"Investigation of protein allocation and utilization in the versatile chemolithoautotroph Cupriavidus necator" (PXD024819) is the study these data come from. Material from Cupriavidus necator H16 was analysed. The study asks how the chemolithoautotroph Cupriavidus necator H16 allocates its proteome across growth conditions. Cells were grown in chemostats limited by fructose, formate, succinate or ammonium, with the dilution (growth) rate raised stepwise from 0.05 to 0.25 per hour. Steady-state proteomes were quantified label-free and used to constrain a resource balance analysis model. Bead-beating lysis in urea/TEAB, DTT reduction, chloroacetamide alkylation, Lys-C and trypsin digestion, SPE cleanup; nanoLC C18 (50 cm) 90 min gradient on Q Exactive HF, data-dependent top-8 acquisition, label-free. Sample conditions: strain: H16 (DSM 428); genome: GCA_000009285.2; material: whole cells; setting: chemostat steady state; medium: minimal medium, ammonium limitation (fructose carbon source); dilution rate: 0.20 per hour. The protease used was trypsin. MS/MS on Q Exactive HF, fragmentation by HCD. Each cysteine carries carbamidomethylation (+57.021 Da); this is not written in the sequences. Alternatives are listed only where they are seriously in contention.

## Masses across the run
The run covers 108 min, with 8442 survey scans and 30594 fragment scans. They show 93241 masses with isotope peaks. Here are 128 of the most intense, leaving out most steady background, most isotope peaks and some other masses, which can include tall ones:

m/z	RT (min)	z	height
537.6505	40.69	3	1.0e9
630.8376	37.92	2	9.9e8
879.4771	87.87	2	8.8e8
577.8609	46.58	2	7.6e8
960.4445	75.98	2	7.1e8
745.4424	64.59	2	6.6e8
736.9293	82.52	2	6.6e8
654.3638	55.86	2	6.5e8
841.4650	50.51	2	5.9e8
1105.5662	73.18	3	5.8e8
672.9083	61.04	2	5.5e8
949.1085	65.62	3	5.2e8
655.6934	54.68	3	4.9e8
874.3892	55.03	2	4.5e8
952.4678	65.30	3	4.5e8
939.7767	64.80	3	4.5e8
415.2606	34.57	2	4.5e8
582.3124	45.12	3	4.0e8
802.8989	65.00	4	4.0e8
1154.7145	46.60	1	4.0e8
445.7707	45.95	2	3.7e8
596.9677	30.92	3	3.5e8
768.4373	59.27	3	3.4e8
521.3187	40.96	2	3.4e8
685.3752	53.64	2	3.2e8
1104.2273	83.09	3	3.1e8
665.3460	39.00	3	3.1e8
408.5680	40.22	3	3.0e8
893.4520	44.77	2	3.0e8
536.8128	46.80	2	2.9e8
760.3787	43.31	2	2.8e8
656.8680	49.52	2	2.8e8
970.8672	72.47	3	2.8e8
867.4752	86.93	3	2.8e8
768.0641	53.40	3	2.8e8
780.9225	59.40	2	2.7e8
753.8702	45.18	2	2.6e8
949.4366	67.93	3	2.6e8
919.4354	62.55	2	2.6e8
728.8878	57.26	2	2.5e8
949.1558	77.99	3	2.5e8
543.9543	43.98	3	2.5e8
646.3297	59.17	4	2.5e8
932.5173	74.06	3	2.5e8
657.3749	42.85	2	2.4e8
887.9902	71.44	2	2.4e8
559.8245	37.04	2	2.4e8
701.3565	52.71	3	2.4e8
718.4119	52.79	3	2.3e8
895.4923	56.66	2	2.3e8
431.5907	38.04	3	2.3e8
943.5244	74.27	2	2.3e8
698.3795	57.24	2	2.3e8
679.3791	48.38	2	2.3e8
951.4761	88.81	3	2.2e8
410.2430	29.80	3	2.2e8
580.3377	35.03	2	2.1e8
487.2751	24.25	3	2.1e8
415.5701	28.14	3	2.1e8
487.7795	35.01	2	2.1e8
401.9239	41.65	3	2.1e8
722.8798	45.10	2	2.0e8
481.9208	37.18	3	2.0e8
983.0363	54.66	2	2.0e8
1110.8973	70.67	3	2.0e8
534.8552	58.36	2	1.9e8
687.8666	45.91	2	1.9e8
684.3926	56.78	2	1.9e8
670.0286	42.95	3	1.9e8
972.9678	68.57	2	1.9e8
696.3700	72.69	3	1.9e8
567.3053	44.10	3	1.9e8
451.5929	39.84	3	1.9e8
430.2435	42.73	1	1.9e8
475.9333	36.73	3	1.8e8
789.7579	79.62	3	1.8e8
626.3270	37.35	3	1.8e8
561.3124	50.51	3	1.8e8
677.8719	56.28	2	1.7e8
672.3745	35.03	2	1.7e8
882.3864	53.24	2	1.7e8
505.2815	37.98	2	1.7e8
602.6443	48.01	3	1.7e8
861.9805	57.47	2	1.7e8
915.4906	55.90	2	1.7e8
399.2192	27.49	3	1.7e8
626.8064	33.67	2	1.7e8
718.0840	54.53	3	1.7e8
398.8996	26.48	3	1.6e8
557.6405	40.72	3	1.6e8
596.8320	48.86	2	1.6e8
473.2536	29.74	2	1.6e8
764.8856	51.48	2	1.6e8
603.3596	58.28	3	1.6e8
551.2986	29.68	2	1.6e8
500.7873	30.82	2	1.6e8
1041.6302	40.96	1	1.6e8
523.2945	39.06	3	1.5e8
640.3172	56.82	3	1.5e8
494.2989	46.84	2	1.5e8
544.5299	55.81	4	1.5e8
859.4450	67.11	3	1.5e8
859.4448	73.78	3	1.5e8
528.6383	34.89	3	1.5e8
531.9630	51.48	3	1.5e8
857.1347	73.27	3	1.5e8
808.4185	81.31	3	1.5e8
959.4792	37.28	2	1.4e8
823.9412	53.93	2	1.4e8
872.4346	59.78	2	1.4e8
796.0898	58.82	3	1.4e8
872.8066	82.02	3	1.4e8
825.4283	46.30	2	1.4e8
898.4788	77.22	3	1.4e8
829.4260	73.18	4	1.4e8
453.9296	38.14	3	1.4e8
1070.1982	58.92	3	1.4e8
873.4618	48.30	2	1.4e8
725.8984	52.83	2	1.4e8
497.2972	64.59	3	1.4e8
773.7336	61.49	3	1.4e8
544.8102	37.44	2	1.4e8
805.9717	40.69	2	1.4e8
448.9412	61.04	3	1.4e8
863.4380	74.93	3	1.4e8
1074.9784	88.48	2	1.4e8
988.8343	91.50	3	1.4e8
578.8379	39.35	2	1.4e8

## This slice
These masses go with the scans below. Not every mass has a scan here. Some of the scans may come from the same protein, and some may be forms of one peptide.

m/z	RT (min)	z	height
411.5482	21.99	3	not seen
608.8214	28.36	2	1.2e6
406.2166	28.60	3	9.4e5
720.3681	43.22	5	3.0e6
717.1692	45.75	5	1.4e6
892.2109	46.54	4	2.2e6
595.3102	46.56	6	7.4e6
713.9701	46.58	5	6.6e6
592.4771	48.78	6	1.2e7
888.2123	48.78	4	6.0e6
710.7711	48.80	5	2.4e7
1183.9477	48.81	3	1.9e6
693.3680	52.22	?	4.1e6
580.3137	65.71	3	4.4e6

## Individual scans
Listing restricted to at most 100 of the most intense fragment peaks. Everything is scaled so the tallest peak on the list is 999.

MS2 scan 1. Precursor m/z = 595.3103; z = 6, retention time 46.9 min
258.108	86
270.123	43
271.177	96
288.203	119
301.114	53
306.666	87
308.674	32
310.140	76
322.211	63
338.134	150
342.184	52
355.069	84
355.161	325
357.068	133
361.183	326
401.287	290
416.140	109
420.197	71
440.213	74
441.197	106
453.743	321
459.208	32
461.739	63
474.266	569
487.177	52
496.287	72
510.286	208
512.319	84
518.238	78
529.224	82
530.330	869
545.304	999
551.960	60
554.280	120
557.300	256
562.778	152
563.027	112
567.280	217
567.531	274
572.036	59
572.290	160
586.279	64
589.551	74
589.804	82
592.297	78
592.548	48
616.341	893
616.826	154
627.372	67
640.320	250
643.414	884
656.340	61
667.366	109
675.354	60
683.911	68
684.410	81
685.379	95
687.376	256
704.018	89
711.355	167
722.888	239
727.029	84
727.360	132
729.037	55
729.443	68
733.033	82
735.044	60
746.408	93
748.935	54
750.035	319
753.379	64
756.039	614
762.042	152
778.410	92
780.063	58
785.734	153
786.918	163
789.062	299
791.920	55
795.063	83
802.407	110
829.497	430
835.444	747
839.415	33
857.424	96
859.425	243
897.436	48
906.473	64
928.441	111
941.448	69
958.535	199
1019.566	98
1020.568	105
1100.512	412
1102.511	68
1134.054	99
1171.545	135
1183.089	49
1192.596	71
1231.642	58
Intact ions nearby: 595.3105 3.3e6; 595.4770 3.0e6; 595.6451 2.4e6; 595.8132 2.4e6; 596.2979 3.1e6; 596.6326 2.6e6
ID: IREIHEQIPDTHLVM[Oxidation]HGSSSVPQEWLEIIR as its M+1 isotope
How sure: 99%
Labelled peaks: 288.203 y2, 401.287 y3, 530.330 y4, 643.414 y5, 322.211 y5++, 829.497 y6, 958.535 y7, 685.379 y11++, 512.319 b4, 906.473 b7, 453.743 b7++, 1019.566 b8, 510.286 b8++, 1231.642 b10, 791.920 b13++, 704.018 b18+++, 733.033 b19+++, 762.042 b20+++, 795.063 b21+++, 271.177 y2-NH3, 1134.054 b20-NH3++, 1183.089 b21-H2O++, 355.161 internal-PQE, 1020.568 b8 iso1

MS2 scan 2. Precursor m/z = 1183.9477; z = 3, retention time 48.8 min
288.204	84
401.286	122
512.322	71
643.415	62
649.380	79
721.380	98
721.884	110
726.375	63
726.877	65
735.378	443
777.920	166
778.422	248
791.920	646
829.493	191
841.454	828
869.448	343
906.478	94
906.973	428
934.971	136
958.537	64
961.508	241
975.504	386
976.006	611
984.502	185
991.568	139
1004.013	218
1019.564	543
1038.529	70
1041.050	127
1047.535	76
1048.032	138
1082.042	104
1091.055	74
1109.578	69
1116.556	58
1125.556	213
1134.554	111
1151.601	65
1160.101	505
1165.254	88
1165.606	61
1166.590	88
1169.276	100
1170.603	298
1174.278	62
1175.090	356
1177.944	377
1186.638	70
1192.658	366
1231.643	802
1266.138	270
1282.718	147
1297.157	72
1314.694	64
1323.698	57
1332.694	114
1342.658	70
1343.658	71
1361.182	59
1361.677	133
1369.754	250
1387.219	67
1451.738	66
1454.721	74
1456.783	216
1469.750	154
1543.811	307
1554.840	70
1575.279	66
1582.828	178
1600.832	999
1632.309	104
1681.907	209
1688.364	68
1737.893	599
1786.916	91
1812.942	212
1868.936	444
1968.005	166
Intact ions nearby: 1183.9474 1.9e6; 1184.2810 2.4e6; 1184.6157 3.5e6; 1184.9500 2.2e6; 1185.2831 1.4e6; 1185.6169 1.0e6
ID: IREIHEQIPDTHLVMHGSSSVPQEWLEIIR
How sure: 99%
Labelled peaks: 288.204 y2, 401.286 y3, 643.415 y5, 829.493 y6, 958.537 y7, 1282.718 y10, 1369.754 y11, 1456.783 y12, 1543.811 y13, 1600.832 y14, 1737.893 y15, 869.448 y15++, 1868.936 y16, 934.971 y16++, 1968.005 y17, 984.502 y17++, 1041.050 y18++, 1109.578 y19++, 1160.101 y20++, 1266.138 y22++, 512.322 b4, 649.380 b5, 778.422 b6, 906.478 b7, 1019.564 b8, 1231.643 b10, 1332.694 b11, 1469.750 b12, 735.378 b12++, 1582.828 b13, 791.920 b13++, 1681.907 b14, 841.454 b14++, 1812.942 b15, 906.973 b15++, 975.504 b16++, 1004.013 b17++, 1047.535 b18++, 1091.055 b19++, 1134.554 b20++, 1361.182 b24++, 1575.279 b27++, 1688.364 b29++, 1632.309 y28-NH3++, 1314.694 b11-H2O, 1451.738 b12-H2O, 726.375 b12-H2O++, 1038.529 b18-H2O++, 1082.042 b19-H2O++, 1125.556 b20-H2O++, 1175.090 b21-H2O++, 991.568 a8, 1554.840 a13, 1177.944 precursor-H2O+++, 726.877 b12-H2O++ iso1, 976.006 b16++ iso1, 1048.032 b18++ iso1, 1361.677 b24++ iso1

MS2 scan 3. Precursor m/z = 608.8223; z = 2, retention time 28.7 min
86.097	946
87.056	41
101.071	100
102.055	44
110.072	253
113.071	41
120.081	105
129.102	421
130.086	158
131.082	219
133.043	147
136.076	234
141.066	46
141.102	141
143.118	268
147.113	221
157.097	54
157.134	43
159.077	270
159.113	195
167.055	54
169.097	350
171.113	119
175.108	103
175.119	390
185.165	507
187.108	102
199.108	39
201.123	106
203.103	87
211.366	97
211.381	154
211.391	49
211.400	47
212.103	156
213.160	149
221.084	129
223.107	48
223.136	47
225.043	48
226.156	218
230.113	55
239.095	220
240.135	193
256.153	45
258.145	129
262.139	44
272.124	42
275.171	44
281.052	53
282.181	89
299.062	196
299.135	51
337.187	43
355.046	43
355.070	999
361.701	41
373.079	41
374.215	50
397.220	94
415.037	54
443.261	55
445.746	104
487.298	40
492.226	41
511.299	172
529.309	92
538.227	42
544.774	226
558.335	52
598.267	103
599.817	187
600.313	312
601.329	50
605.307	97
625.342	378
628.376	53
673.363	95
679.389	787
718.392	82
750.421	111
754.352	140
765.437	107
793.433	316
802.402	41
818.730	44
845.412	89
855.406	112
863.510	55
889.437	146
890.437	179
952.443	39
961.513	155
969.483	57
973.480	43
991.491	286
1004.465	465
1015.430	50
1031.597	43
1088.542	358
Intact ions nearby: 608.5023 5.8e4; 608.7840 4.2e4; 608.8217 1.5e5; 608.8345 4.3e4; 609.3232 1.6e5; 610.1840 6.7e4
ID: KPTGDILAMDR
How sure: 99%
Labelled peaks: 175.119 y1, 492.226 y4, 605.307 y5, 718.392 y6, 890.437 y8, 991.491 y9, 1088.542 y10, 544.774 y10++, 226.156 b2, 973.480 y9-H2O, 599.817 precursor-H2O++, 600.313 precursor-NH3++, 86.097 immonium L/I

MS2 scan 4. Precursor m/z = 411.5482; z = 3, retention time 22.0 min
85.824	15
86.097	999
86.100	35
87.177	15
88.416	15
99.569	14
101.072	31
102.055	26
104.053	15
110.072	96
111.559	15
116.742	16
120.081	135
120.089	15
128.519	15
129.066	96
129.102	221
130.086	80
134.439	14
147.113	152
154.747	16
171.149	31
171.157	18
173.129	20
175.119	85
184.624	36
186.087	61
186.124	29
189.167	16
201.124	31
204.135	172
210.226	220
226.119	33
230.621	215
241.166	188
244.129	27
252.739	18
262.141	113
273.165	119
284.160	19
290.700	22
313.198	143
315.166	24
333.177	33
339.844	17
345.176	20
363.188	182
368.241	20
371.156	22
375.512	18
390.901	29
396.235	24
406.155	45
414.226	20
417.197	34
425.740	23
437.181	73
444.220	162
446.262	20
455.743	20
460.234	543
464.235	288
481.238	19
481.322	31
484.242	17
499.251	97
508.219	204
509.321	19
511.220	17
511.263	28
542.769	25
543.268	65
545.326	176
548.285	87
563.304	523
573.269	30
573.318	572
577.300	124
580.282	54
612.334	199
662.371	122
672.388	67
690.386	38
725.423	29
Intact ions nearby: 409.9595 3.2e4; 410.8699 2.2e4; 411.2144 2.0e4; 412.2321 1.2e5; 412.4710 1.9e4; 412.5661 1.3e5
ID: KPTGDILAM[Oxidation]DR
How sure: 95%
Labelled peaks: 175.119 y1, 437.181 y3, 508.219 y4, 499.251 b5, 612.334 b6, 725.423 b7, 444.220 y4-CH4SO, 481.238 b5-H2O, 371.156 internal-PTGD, 484.242 internal-PTGDI, 86.097 immonium L/I, 104.053 immonium M
Looks chimeric with: RVGM[Oxidation]IVVTTDK (3+), giving 147.113 y1, 262.141 y2, 313.198 b3, 363.188 y3, 460.234 b4, 464.235 y4, 563.304 y5, 573.318 b5, 662.371 y6, 672.388 b6

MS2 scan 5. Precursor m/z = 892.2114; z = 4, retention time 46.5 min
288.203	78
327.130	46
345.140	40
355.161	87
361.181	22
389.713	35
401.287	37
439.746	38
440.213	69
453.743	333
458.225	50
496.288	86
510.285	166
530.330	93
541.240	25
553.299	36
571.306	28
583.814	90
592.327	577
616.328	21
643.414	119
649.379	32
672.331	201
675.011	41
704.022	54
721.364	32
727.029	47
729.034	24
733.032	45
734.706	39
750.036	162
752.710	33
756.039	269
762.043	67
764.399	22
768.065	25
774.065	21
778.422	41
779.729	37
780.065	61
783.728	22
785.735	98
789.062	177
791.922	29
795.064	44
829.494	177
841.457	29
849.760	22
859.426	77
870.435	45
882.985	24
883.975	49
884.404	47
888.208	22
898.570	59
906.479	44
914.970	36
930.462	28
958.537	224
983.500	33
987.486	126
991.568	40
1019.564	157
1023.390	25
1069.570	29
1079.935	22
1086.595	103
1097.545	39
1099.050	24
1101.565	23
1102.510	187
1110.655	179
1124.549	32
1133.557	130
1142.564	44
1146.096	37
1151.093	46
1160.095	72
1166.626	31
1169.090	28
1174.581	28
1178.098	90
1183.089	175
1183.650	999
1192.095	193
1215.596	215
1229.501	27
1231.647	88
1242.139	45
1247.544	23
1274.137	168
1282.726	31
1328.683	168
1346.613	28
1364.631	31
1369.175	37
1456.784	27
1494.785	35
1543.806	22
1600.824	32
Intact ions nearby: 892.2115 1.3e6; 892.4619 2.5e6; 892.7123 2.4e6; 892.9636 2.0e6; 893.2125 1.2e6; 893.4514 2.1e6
Relative to scan 2, this peptide measures about 16.00 Da heavier. Shared peaks include that scan's y3, y5, y6, y7, y10, y12, y13 and y14. Moved by the same mass, divided by the ion's charge: that scan's b15++ to 914.970, b16++ to 983.500, b19++ to 1099.050, b20++ to 1142.564, b24++ to 1369.175.
ID: IREIHEQIPDTHLVM[Oxidation]HGSSSVPQEWLEIIR
How sure: 99%
Labelled peaks: 288.203 y2, 401.287 y3, 530.330 y4, 643.414 y5, 829.494 y6, 958.537 y7, 1086.595 y8, 1183.650 y9, 592.327 y9++, 1282.726 y10, 1456.784 y12, 1543.806 y13, 1600.824 y14, 1274.137 y22++, 849.760 y22+++, 649.379 b5, 778.422 b6, 389.713 b6++, 906.479 b7, 453.743 b7++, 1019.564 b8, 510.285 b8++, 1231.647 b10, 616.328 b10++, 791.922 b13++, 841.457 b14++, 914.970 b15++, 983.500 b16++, 675.011 b17+++, 704.022 b18+++, 1099.050 b19++, 733.032 b19+++, 1142.564 b20++, 762.043 b20+++, 1192.095 b21++, 795.064 b21+++, 1369.175 b24++, 1069.570 y8-NH3, 1166.626 y9-NH3, 583.814 y9-NH3++, 1242.139 y22-CH4SO++, 1133.557 b20-H2O++, 1183.089 b21-H2O++, 991.568 a8, 355.161 internal-PQE, 541.240 internal-PQEW

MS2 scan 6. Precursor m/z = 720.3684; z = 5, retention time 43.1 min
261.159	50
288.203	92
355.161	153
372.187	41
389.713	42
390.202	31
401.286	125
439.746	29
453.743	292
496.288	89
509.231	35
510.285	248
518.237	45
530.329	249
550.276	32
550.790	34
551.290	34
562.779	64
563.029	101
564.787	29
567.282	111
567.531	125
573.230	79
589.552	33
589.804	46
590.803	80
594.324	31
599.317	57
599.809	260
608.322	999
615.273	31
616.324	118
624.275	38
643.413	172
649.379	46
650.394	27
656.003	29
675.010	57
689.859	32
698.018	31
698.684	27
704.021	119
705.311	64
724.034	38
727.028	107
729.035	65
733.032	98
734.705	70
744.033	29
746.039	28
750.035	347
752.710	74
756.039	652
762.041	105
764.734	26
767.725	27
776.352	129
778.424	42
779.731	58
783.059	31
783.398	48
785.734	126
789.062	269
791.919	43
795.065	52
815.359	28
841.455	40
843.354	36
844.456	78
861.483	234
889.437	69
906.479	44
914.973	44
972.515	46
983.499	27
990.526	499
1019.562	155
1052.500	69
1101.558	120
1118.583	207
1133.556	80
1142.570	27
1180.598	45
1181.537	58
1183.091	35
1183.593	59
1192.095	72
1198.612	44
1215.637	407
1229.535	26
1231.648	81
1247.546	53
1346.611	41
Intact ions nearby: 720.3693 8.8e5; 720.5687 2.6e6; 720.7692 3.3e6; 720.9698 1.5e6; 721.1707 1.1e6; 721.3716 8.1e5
Relative to scan 5, the neutral mass is about 31.99 Da heavier. Shared peaks include that scan's b20++, b20+++, b21++, b21+++, y2, y3, y4 and y5. Shifted by that mass, divided by the ion's charge: scan 5's y6 to 861.483, y7 to 990.526, y8 to 1118.583, y9 to 1215.637, y9++ to 608.322.
ID: IREIHEQIPDTHLVM[Oxidation]HGSSSVPQEW[Dioxidation]LEIIR
How sure: 90%
Labelled peaks: 288.203 y2, 401.286 y3, 530.329 y4, 643.413 y5, 861.483 y6, 990.526 y7, 1118.583 y8, 1215.637 y9, 608.322 y9++, 649.379 b5, 778.424 b6, 389.713 b6++, 906.479 b7, 453.743 b7++, 1019.562 b8, 510.285 b8++, 1231.648 b10, 616.324 b10++, 791.919 b13++, 841.455 b14++, 914.973 b15++, 983.499 b16++, 656.003 b16+++, 675.010 b17+++, 704.021 b18+++, 733.032 b19+++, 1142.570 b20++, 762.041 b20+++, 1192.095 b21++, 795.065 b21+++, 844.456 y6-NH3, 972.515 y7-H2O, 1101.558 y8-NH3, 550.790 y8-H2O++, 1198.612 y9-NH3, 599.317 y9-H2O++, 599.809 y9-NH3++, 1183.091 b21-H2O++, 355.161 internal-PQE, 573.230 internal-PQEW[Dioxidation], 815.359 internal-PQEW[Dioxidation]LE, 551.290 y8-H2O++ iso1, 1183.593 b21-H2O++ iso1

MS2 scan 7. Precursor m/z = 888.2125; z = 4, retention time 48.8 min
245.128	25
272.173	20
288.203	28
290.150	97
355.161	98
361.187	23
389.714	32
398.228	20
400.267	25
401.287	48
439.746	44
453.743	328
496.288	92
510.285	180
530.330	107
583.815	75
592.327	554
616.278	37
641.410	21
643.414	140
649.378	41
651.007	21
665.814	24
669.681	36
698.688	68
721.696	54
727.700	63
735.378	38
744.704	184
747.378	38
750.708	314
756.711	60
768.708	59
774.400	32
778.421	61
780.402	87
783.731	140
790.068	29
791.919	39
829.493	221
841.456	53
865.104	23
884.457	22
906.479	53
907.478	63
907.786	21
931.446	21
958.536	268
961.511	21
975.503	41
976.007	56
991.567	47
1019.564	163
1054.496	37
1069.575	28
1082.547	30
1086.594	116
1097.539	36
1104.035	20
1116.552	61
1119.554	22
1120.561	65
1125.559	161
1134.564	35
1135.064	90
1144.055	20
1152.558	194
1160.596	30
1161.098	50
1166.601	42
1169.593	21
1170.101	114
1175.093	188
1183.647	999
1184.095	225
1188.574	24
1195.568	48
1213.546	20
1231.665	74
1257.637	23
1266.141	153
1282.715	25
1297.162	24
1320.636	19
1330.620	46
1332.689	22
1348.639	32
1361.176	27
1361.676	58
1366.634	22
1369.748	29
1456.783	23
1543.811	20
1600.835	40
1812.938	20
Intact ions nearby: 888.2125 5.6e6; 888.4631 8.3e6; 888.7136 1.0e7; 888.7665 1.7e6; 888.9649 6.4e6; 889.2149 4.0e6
The same neutral mass as scan 2, in a different charge state and at about the same time. Shared peaks include scan 2's y6, y7, y10, y11, y12, y13, y14 and y22++.
ID: IREIHEQIPDTHLVMHGSSSVPQEWLEIIR
How sure: 99%
Labelled peaks: 288.203 y2, 401.287 y3, 530.330 y4, 643.414 y5, 829.493 y6, 958.536 y7, 1086.594 y8, 1183.647 y9, 592.327 y9++, 1282.715 y10, 1369.748 y11, 1456.783 y12, 1543.811 y13, 1600.835 y14, 1266.141 y22++, 649.378 b5, 778.421 b6, 389.714 b6++, 906.479 b7, 453.743 b7++, 1019.564 b8, 510.285 b8++, 1332.689 b11, 735.378 b12++, 791.919 b13++, 841.456 b14++, 1812.938 b15, 975.503 b16++, 669.681 b17+++, 698.688 b18+++, 727.700 b19+++, 1134.564 b20++, 756.711 b20+++, 1184.095 b21++, 1361.176 b24++, 907.786 b24+++, 1069.575 y8-NH3, 583.815 y9-NH3++, 1257.637 y22-NH3++, 1125.559 b20-H2O++, 1175.093 b21-H2O++, 991.567 a8, 355.161 internal-PQE, 976.007 b16++ iso1, 1135.064 b20++ iso1, 1361.676 b24++ iso1

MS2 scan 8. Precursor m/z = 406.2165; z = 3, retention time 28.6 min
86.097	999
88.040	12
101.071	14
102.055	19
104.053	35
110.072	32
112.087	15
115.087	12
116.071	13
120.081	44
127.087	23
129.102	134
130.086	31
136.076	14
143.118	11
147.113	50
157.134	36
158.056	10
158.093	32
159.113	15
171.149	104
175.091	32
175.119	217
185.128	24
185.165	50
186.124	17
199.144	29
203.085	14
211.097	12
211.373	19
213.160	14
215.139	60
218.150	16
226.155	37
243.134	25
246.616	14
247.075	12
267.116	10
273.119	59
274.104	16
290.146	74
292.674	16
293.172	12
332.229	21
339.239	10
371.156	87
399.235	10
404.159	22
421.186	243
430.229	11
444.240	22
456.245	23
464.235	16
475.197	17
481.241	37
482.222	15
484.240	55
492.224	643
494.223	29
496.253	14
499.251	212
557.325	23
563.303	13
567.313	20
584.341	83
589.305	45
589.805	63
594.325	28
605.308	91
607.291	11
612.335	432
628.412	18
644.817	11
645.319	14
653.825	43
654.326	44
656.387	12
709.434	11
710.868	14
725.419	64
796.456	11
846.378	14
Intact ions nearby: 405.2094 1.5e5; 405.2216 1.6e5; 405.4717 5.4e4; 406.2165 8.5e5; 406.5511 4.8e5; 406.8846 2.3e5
The same neutral mass as scan 3, at another charge and at about the same time. The peaks in common include scan 3's b2, y1, y4 and y5.
ID: KPTGDILAMDR
How sure: 99%
Labelled peaks: 175.119 y1, 290.146 y2, 421.186 y3, 211.097 y3++, 492.224 y4, 246.616 y4++, 605.308 y5, 226.155 b2, 499.251 b5, 612.335 b6, 725.419 b7, 796.456 b8, 158.093 y1-NH3, 273.119 y2-NH3, 404.159 y3-NH3, 475.197 y4-NH3, 481.241 b5-H2O, 482.222 b5-NH3, 594.325 b6-H2O, 584.341 a6, 157.134 internal-LA-CO, 175.091 internal-AM-CO, 185.128 internal-LA, 203.085 internal-AM, 247.075 internal-MD, 274.104 internal-TGD, 371.156 internal-PTGD, 484.240 internal-PTGDI, 86.097 immonium L/I, 88.040 immonium D, 104.053 immonium M, 112.087 immonium R-NH3
Looks chimeric with: RVGMIVVTTDK (3+), giving 147.113 y1, 444.240 b4, 464.235 y4, 557.325 b5, 563.303 y5, 656.387 b6

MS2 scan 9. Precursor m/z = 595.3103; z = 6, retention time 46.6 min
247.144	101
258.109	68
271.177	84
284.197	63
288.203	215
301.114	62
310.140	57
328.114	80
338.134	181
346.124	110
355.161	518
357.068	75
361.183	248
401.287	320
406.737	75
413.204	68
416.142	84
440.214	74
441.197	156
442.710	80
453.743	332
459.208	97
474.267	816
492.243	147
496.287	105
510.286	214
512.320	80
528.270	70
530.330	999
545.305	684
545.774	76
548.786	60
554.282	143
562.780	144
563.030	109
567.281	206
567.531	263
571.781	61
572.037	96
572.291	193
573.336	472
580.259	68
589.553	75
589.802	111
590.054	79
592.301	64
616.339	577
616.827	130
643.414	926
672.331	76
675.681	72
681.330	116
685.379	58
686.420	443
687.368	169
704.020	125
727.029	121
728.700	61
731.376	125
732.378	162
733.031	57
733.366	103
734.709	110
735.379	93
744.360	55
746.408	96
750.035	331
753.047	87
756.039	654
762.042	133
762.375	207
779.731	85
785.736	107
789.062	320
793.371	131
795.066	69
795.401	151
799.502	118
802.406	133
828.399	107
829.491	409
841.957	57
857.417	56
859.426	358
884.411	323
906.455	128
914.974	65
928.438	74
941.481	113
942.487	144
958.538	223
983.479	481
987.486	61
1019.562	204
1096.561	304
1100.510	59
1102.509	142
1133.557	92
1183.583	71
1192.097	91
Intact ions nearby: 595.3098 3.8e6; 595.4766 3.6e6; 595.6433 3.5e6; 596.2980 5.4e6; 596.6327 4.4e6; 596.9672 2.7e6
ID: IREIHEQIPDTHLVM[Oxidation]HGSSSVPQEWLEIIR as its M+1 isotope
How sure: 99%
Labelled peaks: 288.203 y2, 401.287 y3, 530.330 y4, 643.414 y5, 829.491 y6, 958.538 y7, 685.379 y11++, 512.320 b4, 453.743 b7++, 1019.562 b8, 510.286 b8++, 735.379 b12++, 914.974 b15++, 704.020 b18+++, 733.031 b19+++, 762.042 b20+++, 1192.097 b21++, 795.066 b21+++, 271.177 y2-NH3, 406.737 y6-NH3++, 906.455 b15-NH3++, 1133.557 b20-H2O++, 1183.583 b21-NH3++, 592.301 precursor-NH3^6, 355.161 internal-PQE, 733.366 b19+++ iso1, 762.375 b20+++ iso1, 795.401 b21+++ iso1

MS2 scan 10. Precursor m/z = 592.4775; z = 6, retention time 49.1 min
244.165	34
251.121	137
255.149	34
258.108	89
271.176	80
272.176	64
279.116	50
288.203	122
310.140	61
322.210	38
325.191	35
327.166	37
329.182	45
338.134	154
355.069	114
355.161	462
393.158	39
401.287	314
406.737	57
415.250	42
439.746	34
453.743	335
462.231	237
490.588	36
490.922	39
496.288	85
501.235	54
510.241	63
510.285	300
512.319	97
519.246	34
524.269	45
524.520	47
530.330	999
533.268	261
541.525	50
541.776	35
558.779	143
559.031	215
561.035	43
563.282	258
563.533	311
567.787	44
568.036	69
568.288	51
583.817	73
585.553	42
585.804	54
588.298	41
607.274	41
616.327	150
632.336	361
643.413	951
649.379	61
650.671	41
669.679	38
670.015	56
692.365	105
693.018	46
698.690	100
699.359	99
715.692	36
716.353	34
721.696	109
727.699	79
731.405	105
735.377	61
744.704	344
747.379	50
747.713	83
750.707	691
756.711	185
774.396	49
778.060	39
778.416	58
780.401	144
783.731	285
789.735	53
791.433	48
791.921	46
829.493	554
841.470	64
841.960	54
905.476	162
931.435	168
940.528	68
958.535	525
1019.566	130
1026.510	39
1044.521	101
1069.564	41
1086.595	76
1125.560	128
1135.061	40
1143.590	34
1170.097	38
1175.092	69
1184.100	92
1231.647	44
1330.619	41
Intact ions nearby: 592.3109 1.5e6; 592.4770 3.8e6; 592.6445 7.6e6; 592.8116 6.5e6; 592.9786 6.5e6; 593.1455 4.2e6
The same neutral mass as scan 2, in a different charge state and at about the same time. Shared peaks include scan 2's b10, b12++, b13++, y2, y3, y5, y6 and y7.
ID: IREIHEQIPDTHLVMHGSSSVPQEWLEIIR
How sure: 99%
Labelled peaks: 288.203 y2, 401.287 y3, 530.330 y4, 643.413 y5, 322.210 y5++, 829.493 y6, 415.250 y6++, 958.535 y7, 1086.595 y8, 512.319 b4, 649.379 b5, 325.191 b5++, 778.416 b6, 453.743 b7++, 1019.566 b8, 510.285 b8++, 1231.647 b10, 616.327 b10++, 735.377 b12++, 490.588 b12+++, 791.921 b13++, 650.671 b16+++, 669.679 b17+++, 698.690 b18+++, 727.699 b19+++, 756.711 b20+++, 1184.100 b21++, 789.735 b21+++, 271.176 y2-NH3, 406.737 y6-NH3++, 940.528 y7-H2O, 1069.564 y8-NH3, 583.817 y9-NH3++, 1125.560 b20-H2O++, 1175.092 b21-H2O++, 258.108 internal-EQ, 355.161 internal-PQE, 490.922 b12+++ iso1, 670.015 b17+++ iso1
Looks chimeric with: FMNVLM[Oxidation]LDGK (2+), giving 279.116 b2, 393.158 b3, 692.365 y6, 791.433 y7, 905.476 y8

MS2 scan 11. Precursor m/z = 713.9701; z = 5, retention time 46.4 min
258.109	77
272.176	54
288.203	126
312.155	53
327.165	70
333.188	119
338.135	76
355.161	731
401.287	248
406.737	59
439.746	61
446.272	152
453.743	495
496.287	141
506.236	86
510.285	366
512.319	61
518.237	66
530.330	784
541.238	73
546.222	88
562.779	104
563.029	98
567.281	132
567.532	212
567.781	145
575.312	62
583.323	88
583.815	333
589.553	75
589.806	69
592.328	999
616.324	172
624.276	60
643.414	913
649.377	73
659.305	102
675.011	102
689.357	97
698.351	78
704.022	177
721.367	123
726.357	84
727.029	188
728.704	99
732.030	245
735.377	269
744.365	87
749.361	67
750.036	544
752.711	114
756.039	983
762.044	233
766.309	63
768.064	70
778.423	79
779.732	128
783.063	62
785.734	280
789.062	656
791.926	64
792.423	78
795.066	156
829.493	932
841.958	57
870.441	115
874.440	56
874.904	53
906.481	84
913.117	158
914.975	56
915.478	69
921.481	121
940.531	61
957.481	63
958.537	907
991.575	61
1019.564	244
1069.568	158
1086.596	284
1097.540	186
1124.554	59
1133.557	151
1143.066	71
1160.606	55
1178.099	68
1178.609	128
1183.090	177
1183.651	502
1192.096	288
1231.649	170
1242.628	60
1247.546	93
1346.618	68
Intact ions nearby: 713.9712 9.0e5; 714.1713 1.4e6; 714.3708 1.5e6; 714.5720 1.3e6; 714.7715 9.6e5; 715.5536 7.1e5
Same neutral mass as scan 5, in a different charge state and at about the same time. Recurring here: that scan's y3, y4, y5, y6, y7, y8, y9 and y9++.
ID: IREIHEQIPDTHLVM[Oxidation]HGSSSVPQEWLEIIR
How sure: 99%
Labelled peaks: 288.203 y2, 401.287 y3, 530.330 y4, 643.414 y5, 829.493 y6, 958.537 y7, 1086.596 y8, 1183.651 y9, 592.328 y9++, 512.319 b4, 649.377 b5, 778.423 b6, 906.481 b7, 453.743 b7++, 1019.564 b8, 510.285 b8++, 1231.649 b10, 616.324 b10++, 735.377 b12++, 791.926 b13++, 914.975 b15++, 675.011 b17+++, 704.022 b18+++, 762.044 b20+++, 1192.096 b21++, 795.066 b21+++, 913.117 b24+++, 406.737 y6-NH3++, 940.531 y7-H2O, 1069.568 y8-NH3, 583.323 y9-H2O++, 583.815 y9-NH3++, 1133.557 b20-H2O++, 1183.090 b21-H2O++, 991.575 a8, 258.109 internal-EQ, 355.161 internal-PQE, 541.238 internal-PQEW, 792.423 b13++ iso1, 915.478 b15++ iso1

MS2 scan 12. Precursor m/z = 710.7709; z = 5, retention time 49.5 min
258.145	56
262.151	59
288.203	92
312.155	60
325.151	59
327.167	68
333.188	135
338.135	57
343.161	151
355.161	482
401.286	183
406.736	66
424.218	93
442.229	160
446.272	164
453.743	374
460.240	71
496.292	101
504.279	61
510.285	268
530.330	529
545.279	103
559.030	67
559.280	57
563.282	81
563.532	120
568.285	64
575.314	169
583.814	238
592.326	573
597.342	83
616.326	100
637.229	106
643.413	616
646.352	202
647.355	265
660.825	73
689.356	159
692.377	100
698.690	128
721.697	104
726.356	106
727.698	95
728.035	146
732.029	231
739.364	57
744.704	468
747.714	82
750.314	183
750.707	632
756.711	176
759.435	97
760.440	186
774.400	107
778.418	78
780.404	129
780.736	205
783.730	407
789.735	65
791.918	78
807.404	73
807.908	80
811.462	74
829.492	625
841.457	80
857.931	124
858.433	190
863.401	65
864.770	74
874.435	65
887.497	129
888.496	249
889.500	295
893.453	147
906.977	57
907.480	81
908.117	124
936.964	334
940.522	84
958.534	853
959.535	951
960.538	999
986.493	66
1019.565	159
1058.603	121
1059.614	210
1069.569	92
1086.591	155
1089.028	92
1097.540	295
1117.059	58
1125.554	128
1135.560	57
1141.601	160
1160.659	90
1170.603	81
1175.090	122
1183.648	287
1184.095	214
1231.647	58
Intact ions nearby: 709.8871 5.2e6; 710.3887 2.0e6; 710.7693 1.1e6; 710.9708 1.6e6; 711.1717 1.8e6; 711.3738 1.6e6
Same neutral mass as scan 7, at another charge. The peaks in common include that scan's y3, y4, y5, y6, y7, y8, y9 and y9++.
ID: IREIHEQIPDTHLVMHGSSSVPQEWLEIIR
How sure: 99%
Labelled peaks: 288.203 y2, 401.286 y3, 530.330 y4, 643.413 y5, 829.492 y6, 958.534 y7, 1086.591 y8, 1183.648 y9, 592.326 y9++, 778.418 b6, 453.743 b7++, 1019.565 b8, 510.285 b8++, 1231.647 b10, 616.326 b10++, 791.918 b13++, 841.457 b14++, 906.977 b15++, 698.690 b18+++, 727.698 b19+++, 756.711 b20+++, 1184.095 b21++, 789.735 b21+++, 864.770 b23+++, 406.736 y6-NH3++, 940.522 y7-H2O, 1069.569 y8-NH3, 583.814 y9-NH3++, 1125.554 b20-H2O++, 1175.090 b21-H2O++, 355.161 internal-PQE, 728.035 b19+++ iso1, 907.480 b15++ iso1, 959.535 y7 iso1, 960.538 y7 iso2
Looks chimeric with: ASTTVAQLAAELSR (2+), giving 262.151 y2, 460.240 b5, 504.279 y4, 575.314 y5, 646.352 y6, 759.435 y7, 887.497 y8

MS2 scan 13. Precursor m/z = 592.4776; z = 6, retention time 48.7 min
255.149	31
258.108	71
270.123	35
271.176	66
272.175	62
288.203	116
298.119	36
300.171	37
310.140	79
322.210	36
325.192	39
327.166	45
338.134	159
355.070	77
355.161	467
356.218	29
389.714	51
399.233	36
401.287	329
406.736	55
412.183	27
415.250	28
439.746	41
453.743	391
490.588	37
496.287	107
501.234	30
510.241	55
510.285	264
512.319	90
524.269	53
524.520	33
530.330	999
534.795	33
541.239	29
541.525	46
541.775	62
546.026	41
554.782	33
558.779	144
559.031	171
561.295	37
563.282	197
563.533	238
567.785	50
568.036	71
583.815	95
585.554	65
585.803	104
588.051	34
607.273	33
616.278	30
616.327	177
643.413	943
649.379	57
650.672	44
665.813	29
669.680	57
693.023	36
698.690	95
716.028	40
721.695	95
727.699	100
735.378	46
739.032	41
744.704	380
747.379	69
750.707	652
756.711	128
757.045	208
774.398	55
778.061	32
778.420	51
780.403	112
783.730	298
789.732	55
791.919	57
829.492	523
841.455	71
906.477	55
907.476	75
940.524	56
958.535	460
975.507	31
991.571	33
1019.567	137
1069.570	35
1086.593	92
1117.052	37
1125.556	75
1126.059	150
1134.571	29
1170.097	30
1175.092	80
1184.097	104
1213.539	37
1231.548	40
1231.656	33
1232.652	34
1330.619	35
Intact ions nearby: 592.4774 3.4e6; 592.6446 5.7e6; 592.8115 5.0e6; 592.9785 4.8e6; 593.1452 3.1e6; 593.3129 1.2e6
Same precursor as scan 10 and at about the same time. Recurring here: that scan's y3, y4, y5, y5++, y6, y6++, y7 and y8.
ID: IREIHEQIPDTHLVMHGSSSVPQEWLEIIR
How sure: 99%
Labelled peaks: 288.203 y2, 401.287 y3, 530.330 y4, 643.413 y5, 322.210 y5++, 829.492 y6, 415.250 y6++, 958.535 y7, 1086.593 y8, 399.233 b3, 512.319 b4, 649.379 b5, 325.192 b5++, 778.420 b6, 389.714 b6++, 906.477 b7, 453.743 b7++, 1019.567 b8, 510.285 b8++, 616.327 b10++, 735.378 b12++, 490.588 b12+++, 791.919 b13++, 841.455 b14++, 975.507 b16++, 650.672 b16+++, 669.680 b17+++, 698.690 b18+++, 727.699 b19+++, 1134.571 b20++, 756.711 b20+++, 1184.097 b21++, 789.732 b21+++, 271.176 y2-NH3, 406.736 y6-NH3++, 940.524 y7-H2O, 1069.570 y8-NH3, 534.795 y8-H2O++, 583.815 y9-NH3++, 1125.556 b20-H2O++, 1126.059 b20-NH3++, 1175.092 b21-H2O++, 991.571 a8, 258.108 internal-EQ, 272.175 internal-WL-CO, 300.171 internal-WL, 355.161 internal-PQE, 356.218 internal-LEI, 541.239 internal-PQEW, 757.045 b20+++ iso1

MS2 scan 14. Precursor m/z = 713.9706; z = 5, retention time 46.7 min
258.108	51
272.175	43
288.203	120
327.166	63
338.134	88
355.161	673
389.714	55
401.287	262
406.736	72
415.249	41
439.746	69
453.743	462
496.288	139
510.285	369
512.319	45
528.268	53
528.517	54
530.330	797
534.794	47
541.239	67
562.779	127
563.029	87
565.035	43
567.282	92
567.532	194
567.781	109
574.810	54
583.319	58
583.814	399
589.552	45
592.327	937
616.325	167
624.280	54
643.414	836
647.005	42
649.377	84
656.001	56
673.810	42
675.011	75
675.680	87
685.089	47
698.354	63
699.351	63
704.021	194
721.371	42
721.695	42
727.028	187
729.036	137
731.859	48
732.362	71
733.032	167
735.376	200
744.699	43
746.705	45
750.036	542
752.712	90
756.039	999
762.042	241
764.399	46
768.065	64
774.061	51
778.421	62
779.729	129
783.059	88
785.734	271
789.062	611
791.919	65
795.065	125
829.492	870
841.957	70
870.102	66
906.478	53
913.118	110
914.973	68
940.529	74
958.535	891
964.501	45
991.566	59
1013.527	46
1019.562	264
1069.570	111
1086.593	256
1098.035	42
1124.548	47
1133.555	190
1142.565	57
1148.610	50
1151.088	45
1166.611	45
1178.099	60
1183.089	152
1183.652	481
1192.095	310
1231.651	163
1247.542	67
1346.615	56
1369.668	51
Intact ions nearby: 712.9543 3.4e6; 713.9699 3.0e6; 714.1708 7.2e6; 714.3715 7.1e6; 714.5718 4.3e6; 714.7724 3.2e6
The same neutral mass as scan 5, in a different charge state and at about the same time. Recurring here: that scan's y3, y4, y5, y6, y7, y8, y9 and y9++.
ID: IREIHEQIPDTHLVM[Oxidation]HGSSSVPQEWLEIIR
How sure: 99%
Labelled peaks: 288.203 y2, 401.287 y3, 530.330 y4, 643.414 y5, 829.492 y6, 415.249 y6++, 958.535 y7, 1086.593 y8, 1183.652 y9, 592.327 y9++, 512.319 b4, 649.377 b5, 778.421 b6, 389.714 b6++, 906.478 b7, 453.743 b7++, 1019.562 b8, 510.285 b8++, 1231.651 b10, 616.325 b10++, 735.376 b12++, 791.919 b13++, 914.973 b15++, 656.001 b16+++, 675.011 b17+++, 704.021 b18+++, 733.032 b19+++, 1142.565 b20++, 762.042 b20+++, 1192.095 b21++, 795.065 b21+++, 870.102 b23+++, 913.118 b24+++, 406.736 y6-NH3++, 940.529 y7-H2O, 1069.570 y8-NH3, 534.794 y8-H2O++, 1166.611 y9-NH3, 583.319 y9-H2O++, 583.814 y9-NH3++, 1133.555 b20-H2O++, 1183.089 b21-H2O++, 991.566 a8, 258.108 internal-EQ, 355.161 internal-PQE, 541.239 internal-PQEW

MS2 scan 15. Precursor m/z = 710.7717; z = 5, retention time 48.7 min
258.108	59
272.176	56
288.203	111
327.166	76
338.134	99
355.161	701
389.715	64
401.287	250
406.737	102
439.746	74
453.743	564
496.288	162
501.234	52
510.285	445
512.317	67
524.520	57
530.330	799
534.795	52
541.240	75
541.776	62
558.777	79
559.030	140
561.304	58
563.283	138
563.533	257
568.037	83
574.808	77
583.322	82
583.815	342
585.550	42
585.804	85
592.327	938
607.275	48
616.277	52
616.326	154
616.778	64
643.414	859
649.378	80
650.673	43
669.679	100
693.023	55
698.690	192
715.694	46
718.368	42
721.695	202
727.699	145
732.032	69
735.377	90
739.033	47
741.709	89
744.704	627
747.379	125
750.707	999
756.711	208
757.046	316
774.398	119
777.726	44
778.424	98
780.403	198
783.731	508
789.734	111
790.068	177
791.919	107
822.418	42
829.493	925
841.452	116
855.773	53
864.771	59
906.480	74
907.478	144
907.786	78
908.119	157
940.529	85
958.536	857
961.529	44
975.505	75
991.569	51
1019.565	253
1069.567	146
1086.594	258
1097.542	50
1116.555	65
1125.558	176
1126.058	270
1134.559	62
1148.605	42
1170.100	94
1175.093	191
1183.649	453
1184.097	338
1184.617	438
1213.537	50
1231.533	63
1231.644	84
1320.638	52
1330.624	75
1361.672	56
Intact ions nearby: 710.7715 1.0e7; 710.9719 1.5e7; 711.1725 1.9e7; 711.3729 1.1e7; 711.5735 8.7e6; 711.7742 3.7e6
Same neutral mass as scan 13, in a different charge state and at about the same time. Shared peaks include scan 13's b21+++, y2, y3, y4, y5, y6, y7 and y8.
ID: IREIHEQIPDTHLVMHGSSSVPQEWLEIIR
How sure: 99%
Labelled peaks: 288.203 y2, 401.287 y3, 530.330 y4, 643.414 y5, 829.493 y6, 958.536 y7, 1086.594 y8, 1183.649 y9, 592.327 y9++, 512.317 b4, 649.378 b5, 778.424 b6, 389.715 b6++, 906.480 b7, 453.743 b7++, 1019.565 b8, 510.285 b8++, 1231.644 b10, 616.326 b10++, 735.377 b12++, 791.919 b13++, 841.452 b14++, 561.304 b14+++, 975.505 b16++, 650.673 b16+++, 669.679 b17+++, 698.690 b18+++, 727.699 b19+++, 1134.559 b20++, 756.711 b20+++, 1184.097 b21++, 789.734 b21+++, 864.771 b23+++, 907.786 b24+++, 406.737 y6-NH3++, 940.529 y7-H2O, 1069.567 y8-NH3, 534.795 y8-H2O++, 583.322 y9-H2O++, 583.815 y9-NH3++, 1125.558 b20-H2O++, 1126.058 b20-NH3++, 1175.093 b21-H2O++, 991.569 a8, 258.108 internal-EQ, 355.161 internal-PQE, 541.240 internal-PQEW, 757.046 b20+++ iso1, 790.068 b21+++ iso1, 908.119 b24+++ iso1

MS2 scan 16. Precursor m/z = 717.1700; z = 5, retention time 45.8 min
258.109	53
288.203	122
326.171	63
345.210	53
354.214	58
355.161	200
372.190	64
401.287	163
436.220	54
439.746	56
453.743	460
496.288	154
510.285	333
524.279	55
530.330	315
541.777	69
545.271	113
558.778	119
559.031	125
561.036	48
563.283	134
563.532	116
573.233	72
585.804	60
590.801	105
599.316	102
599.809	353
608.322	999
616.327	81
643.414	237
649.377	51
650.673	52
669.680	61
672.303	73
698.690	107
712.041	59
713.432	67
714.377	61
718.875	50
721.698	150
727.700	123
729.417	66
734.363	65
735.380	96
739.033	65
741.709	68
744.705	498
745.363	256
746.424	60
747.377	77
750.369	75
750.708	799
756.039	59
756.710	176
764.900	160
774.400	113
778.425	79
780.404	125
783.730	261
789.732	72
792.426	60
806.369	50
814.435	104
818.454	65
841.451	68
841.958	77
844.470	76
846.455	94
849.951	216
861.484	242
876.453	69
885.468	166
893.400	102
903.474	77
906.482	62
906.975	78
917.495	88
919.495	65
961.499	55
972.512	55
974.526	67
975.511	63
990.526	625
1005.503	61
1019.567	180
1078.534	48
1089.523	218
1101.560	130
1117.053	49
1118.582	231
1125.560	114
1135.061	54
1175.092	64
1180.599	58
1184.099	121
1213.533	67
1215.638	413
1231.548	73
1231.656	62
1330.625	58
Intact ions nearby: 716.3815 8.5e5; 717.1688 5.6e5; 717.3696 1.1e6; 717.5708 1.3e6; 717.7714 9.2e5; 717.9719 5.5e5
Compared with scan 6, this peptide measures about 15.99 Da lighter. The peaks in common include that scan's y3, y4, y5, y6, y7, y8, y9 and y9++. Moved by the same mass, divided by the ion's charge: that scan's b15++ to 906.975, b16++ to 975.511, b16+++ to 650.673, b17+++ to 669.680, b18+++ to 698.690.
ID: IREIHEQIPDTHLVMHGSSSVPQEW[Dioxidation]LEIIR
How sure: 90%
Labelled peaks: 288.203 y2, 401.287 y3, 530.330 y4, 643.414 y5, 861.484 y6, 990.526 y7, 1118.582 y8, 1215.638 y9, 608.322 y9++, 649.377 b5, 778.425 b6, 906.482 b7, 453.743 b7++, 1019.567 b8, 510.285 b8++, 616.327 b10++, 735.380 b12++, 841.451 b14++, 906.975 b15++, 975.511 b16++, 650.673 b16+++, 669.680 b17+++, 698.690 b18+++, 727.700 b19+++, 756.710 b20+++, 1184.099 b21++, 789.732 b21+++, 972.512 y7-H2O, 1101.560 y8-NH3, 599.316 y9-H2O++, 599.809 y9-NH3++, 1117.053 y19-NH3++, 1175.092 b21-H2O++, 258.109 internal-EQ, 326.171 internal-IPD, 355.161 internal-PQE, 573.233 internal-PQEW[Dioxidation], 841.958 b14++ iso1

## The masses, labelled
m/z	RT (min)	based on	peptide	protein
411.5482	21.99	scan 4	KPTGDILAM[Oxidation]DR	cbbAC
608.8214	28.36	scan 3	KPTGDILAMDR	cbbAC
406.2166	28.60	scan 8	KPTGDILAMDR	cbbAC
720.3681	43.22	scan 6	IREIHEQIPDTHLVM[Oxidation]HGSSSVPQEW[Dioxidation]LEIIR	cbbAC (or a close relative)
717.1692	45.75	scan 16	IREIHEQIPDTHLVMHGSSSVPQEW[Dioxidation]LEIIR	cbbAC (or a close relative)
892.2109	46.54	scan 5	IREIHEQIPDTHLVM[Oxidation]HGSSSVPQEWLEIIR	cbbAC (or a close relative)
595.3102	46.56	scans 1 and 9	IREIHEQIPDTHLVM[Oxidation]HGSSSVPQEWLEIIR as its M+1 isotope	cbbAC (or a close relative)
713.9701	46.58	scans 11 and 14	IREIHEQIPDTHLVM[Oxidation]HGSSSVPQEWLEIIR	cbbAC (or a close relative)
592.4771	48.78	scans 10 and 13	IREIHEQIPDTHLVMHGSSSVPQEWLEIIR	cbbAC (or a close relative)
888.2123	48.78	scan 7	IREIHEQIPDTHLVMHGSSSVPQEWLEIIR	cbbAC (or a close relative)
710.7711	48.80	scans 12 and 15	IREIHEQIPDTHLVMHGSSSVPQEWLEIIR	cbbAC (or a close relative)
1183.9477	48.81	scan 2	IREIHEQIPDTHLVMHGSSSVPQEWLEIIR	cbbAC (or a close relative)
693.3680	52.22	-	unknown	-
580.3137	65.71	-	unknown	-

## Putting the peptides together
- Scans 1, 2, 3, 4, 5, 6, 7, 8, 9, 10, 11, 12, 13, 14, 15 and 16: 2 peptides of Fructose-bisphosphate aldolase, chromosomal (cbbAC, Q59100). These scans cover residues 206-246 of its 345 residues. 1 of the peptides could also come from a close relative.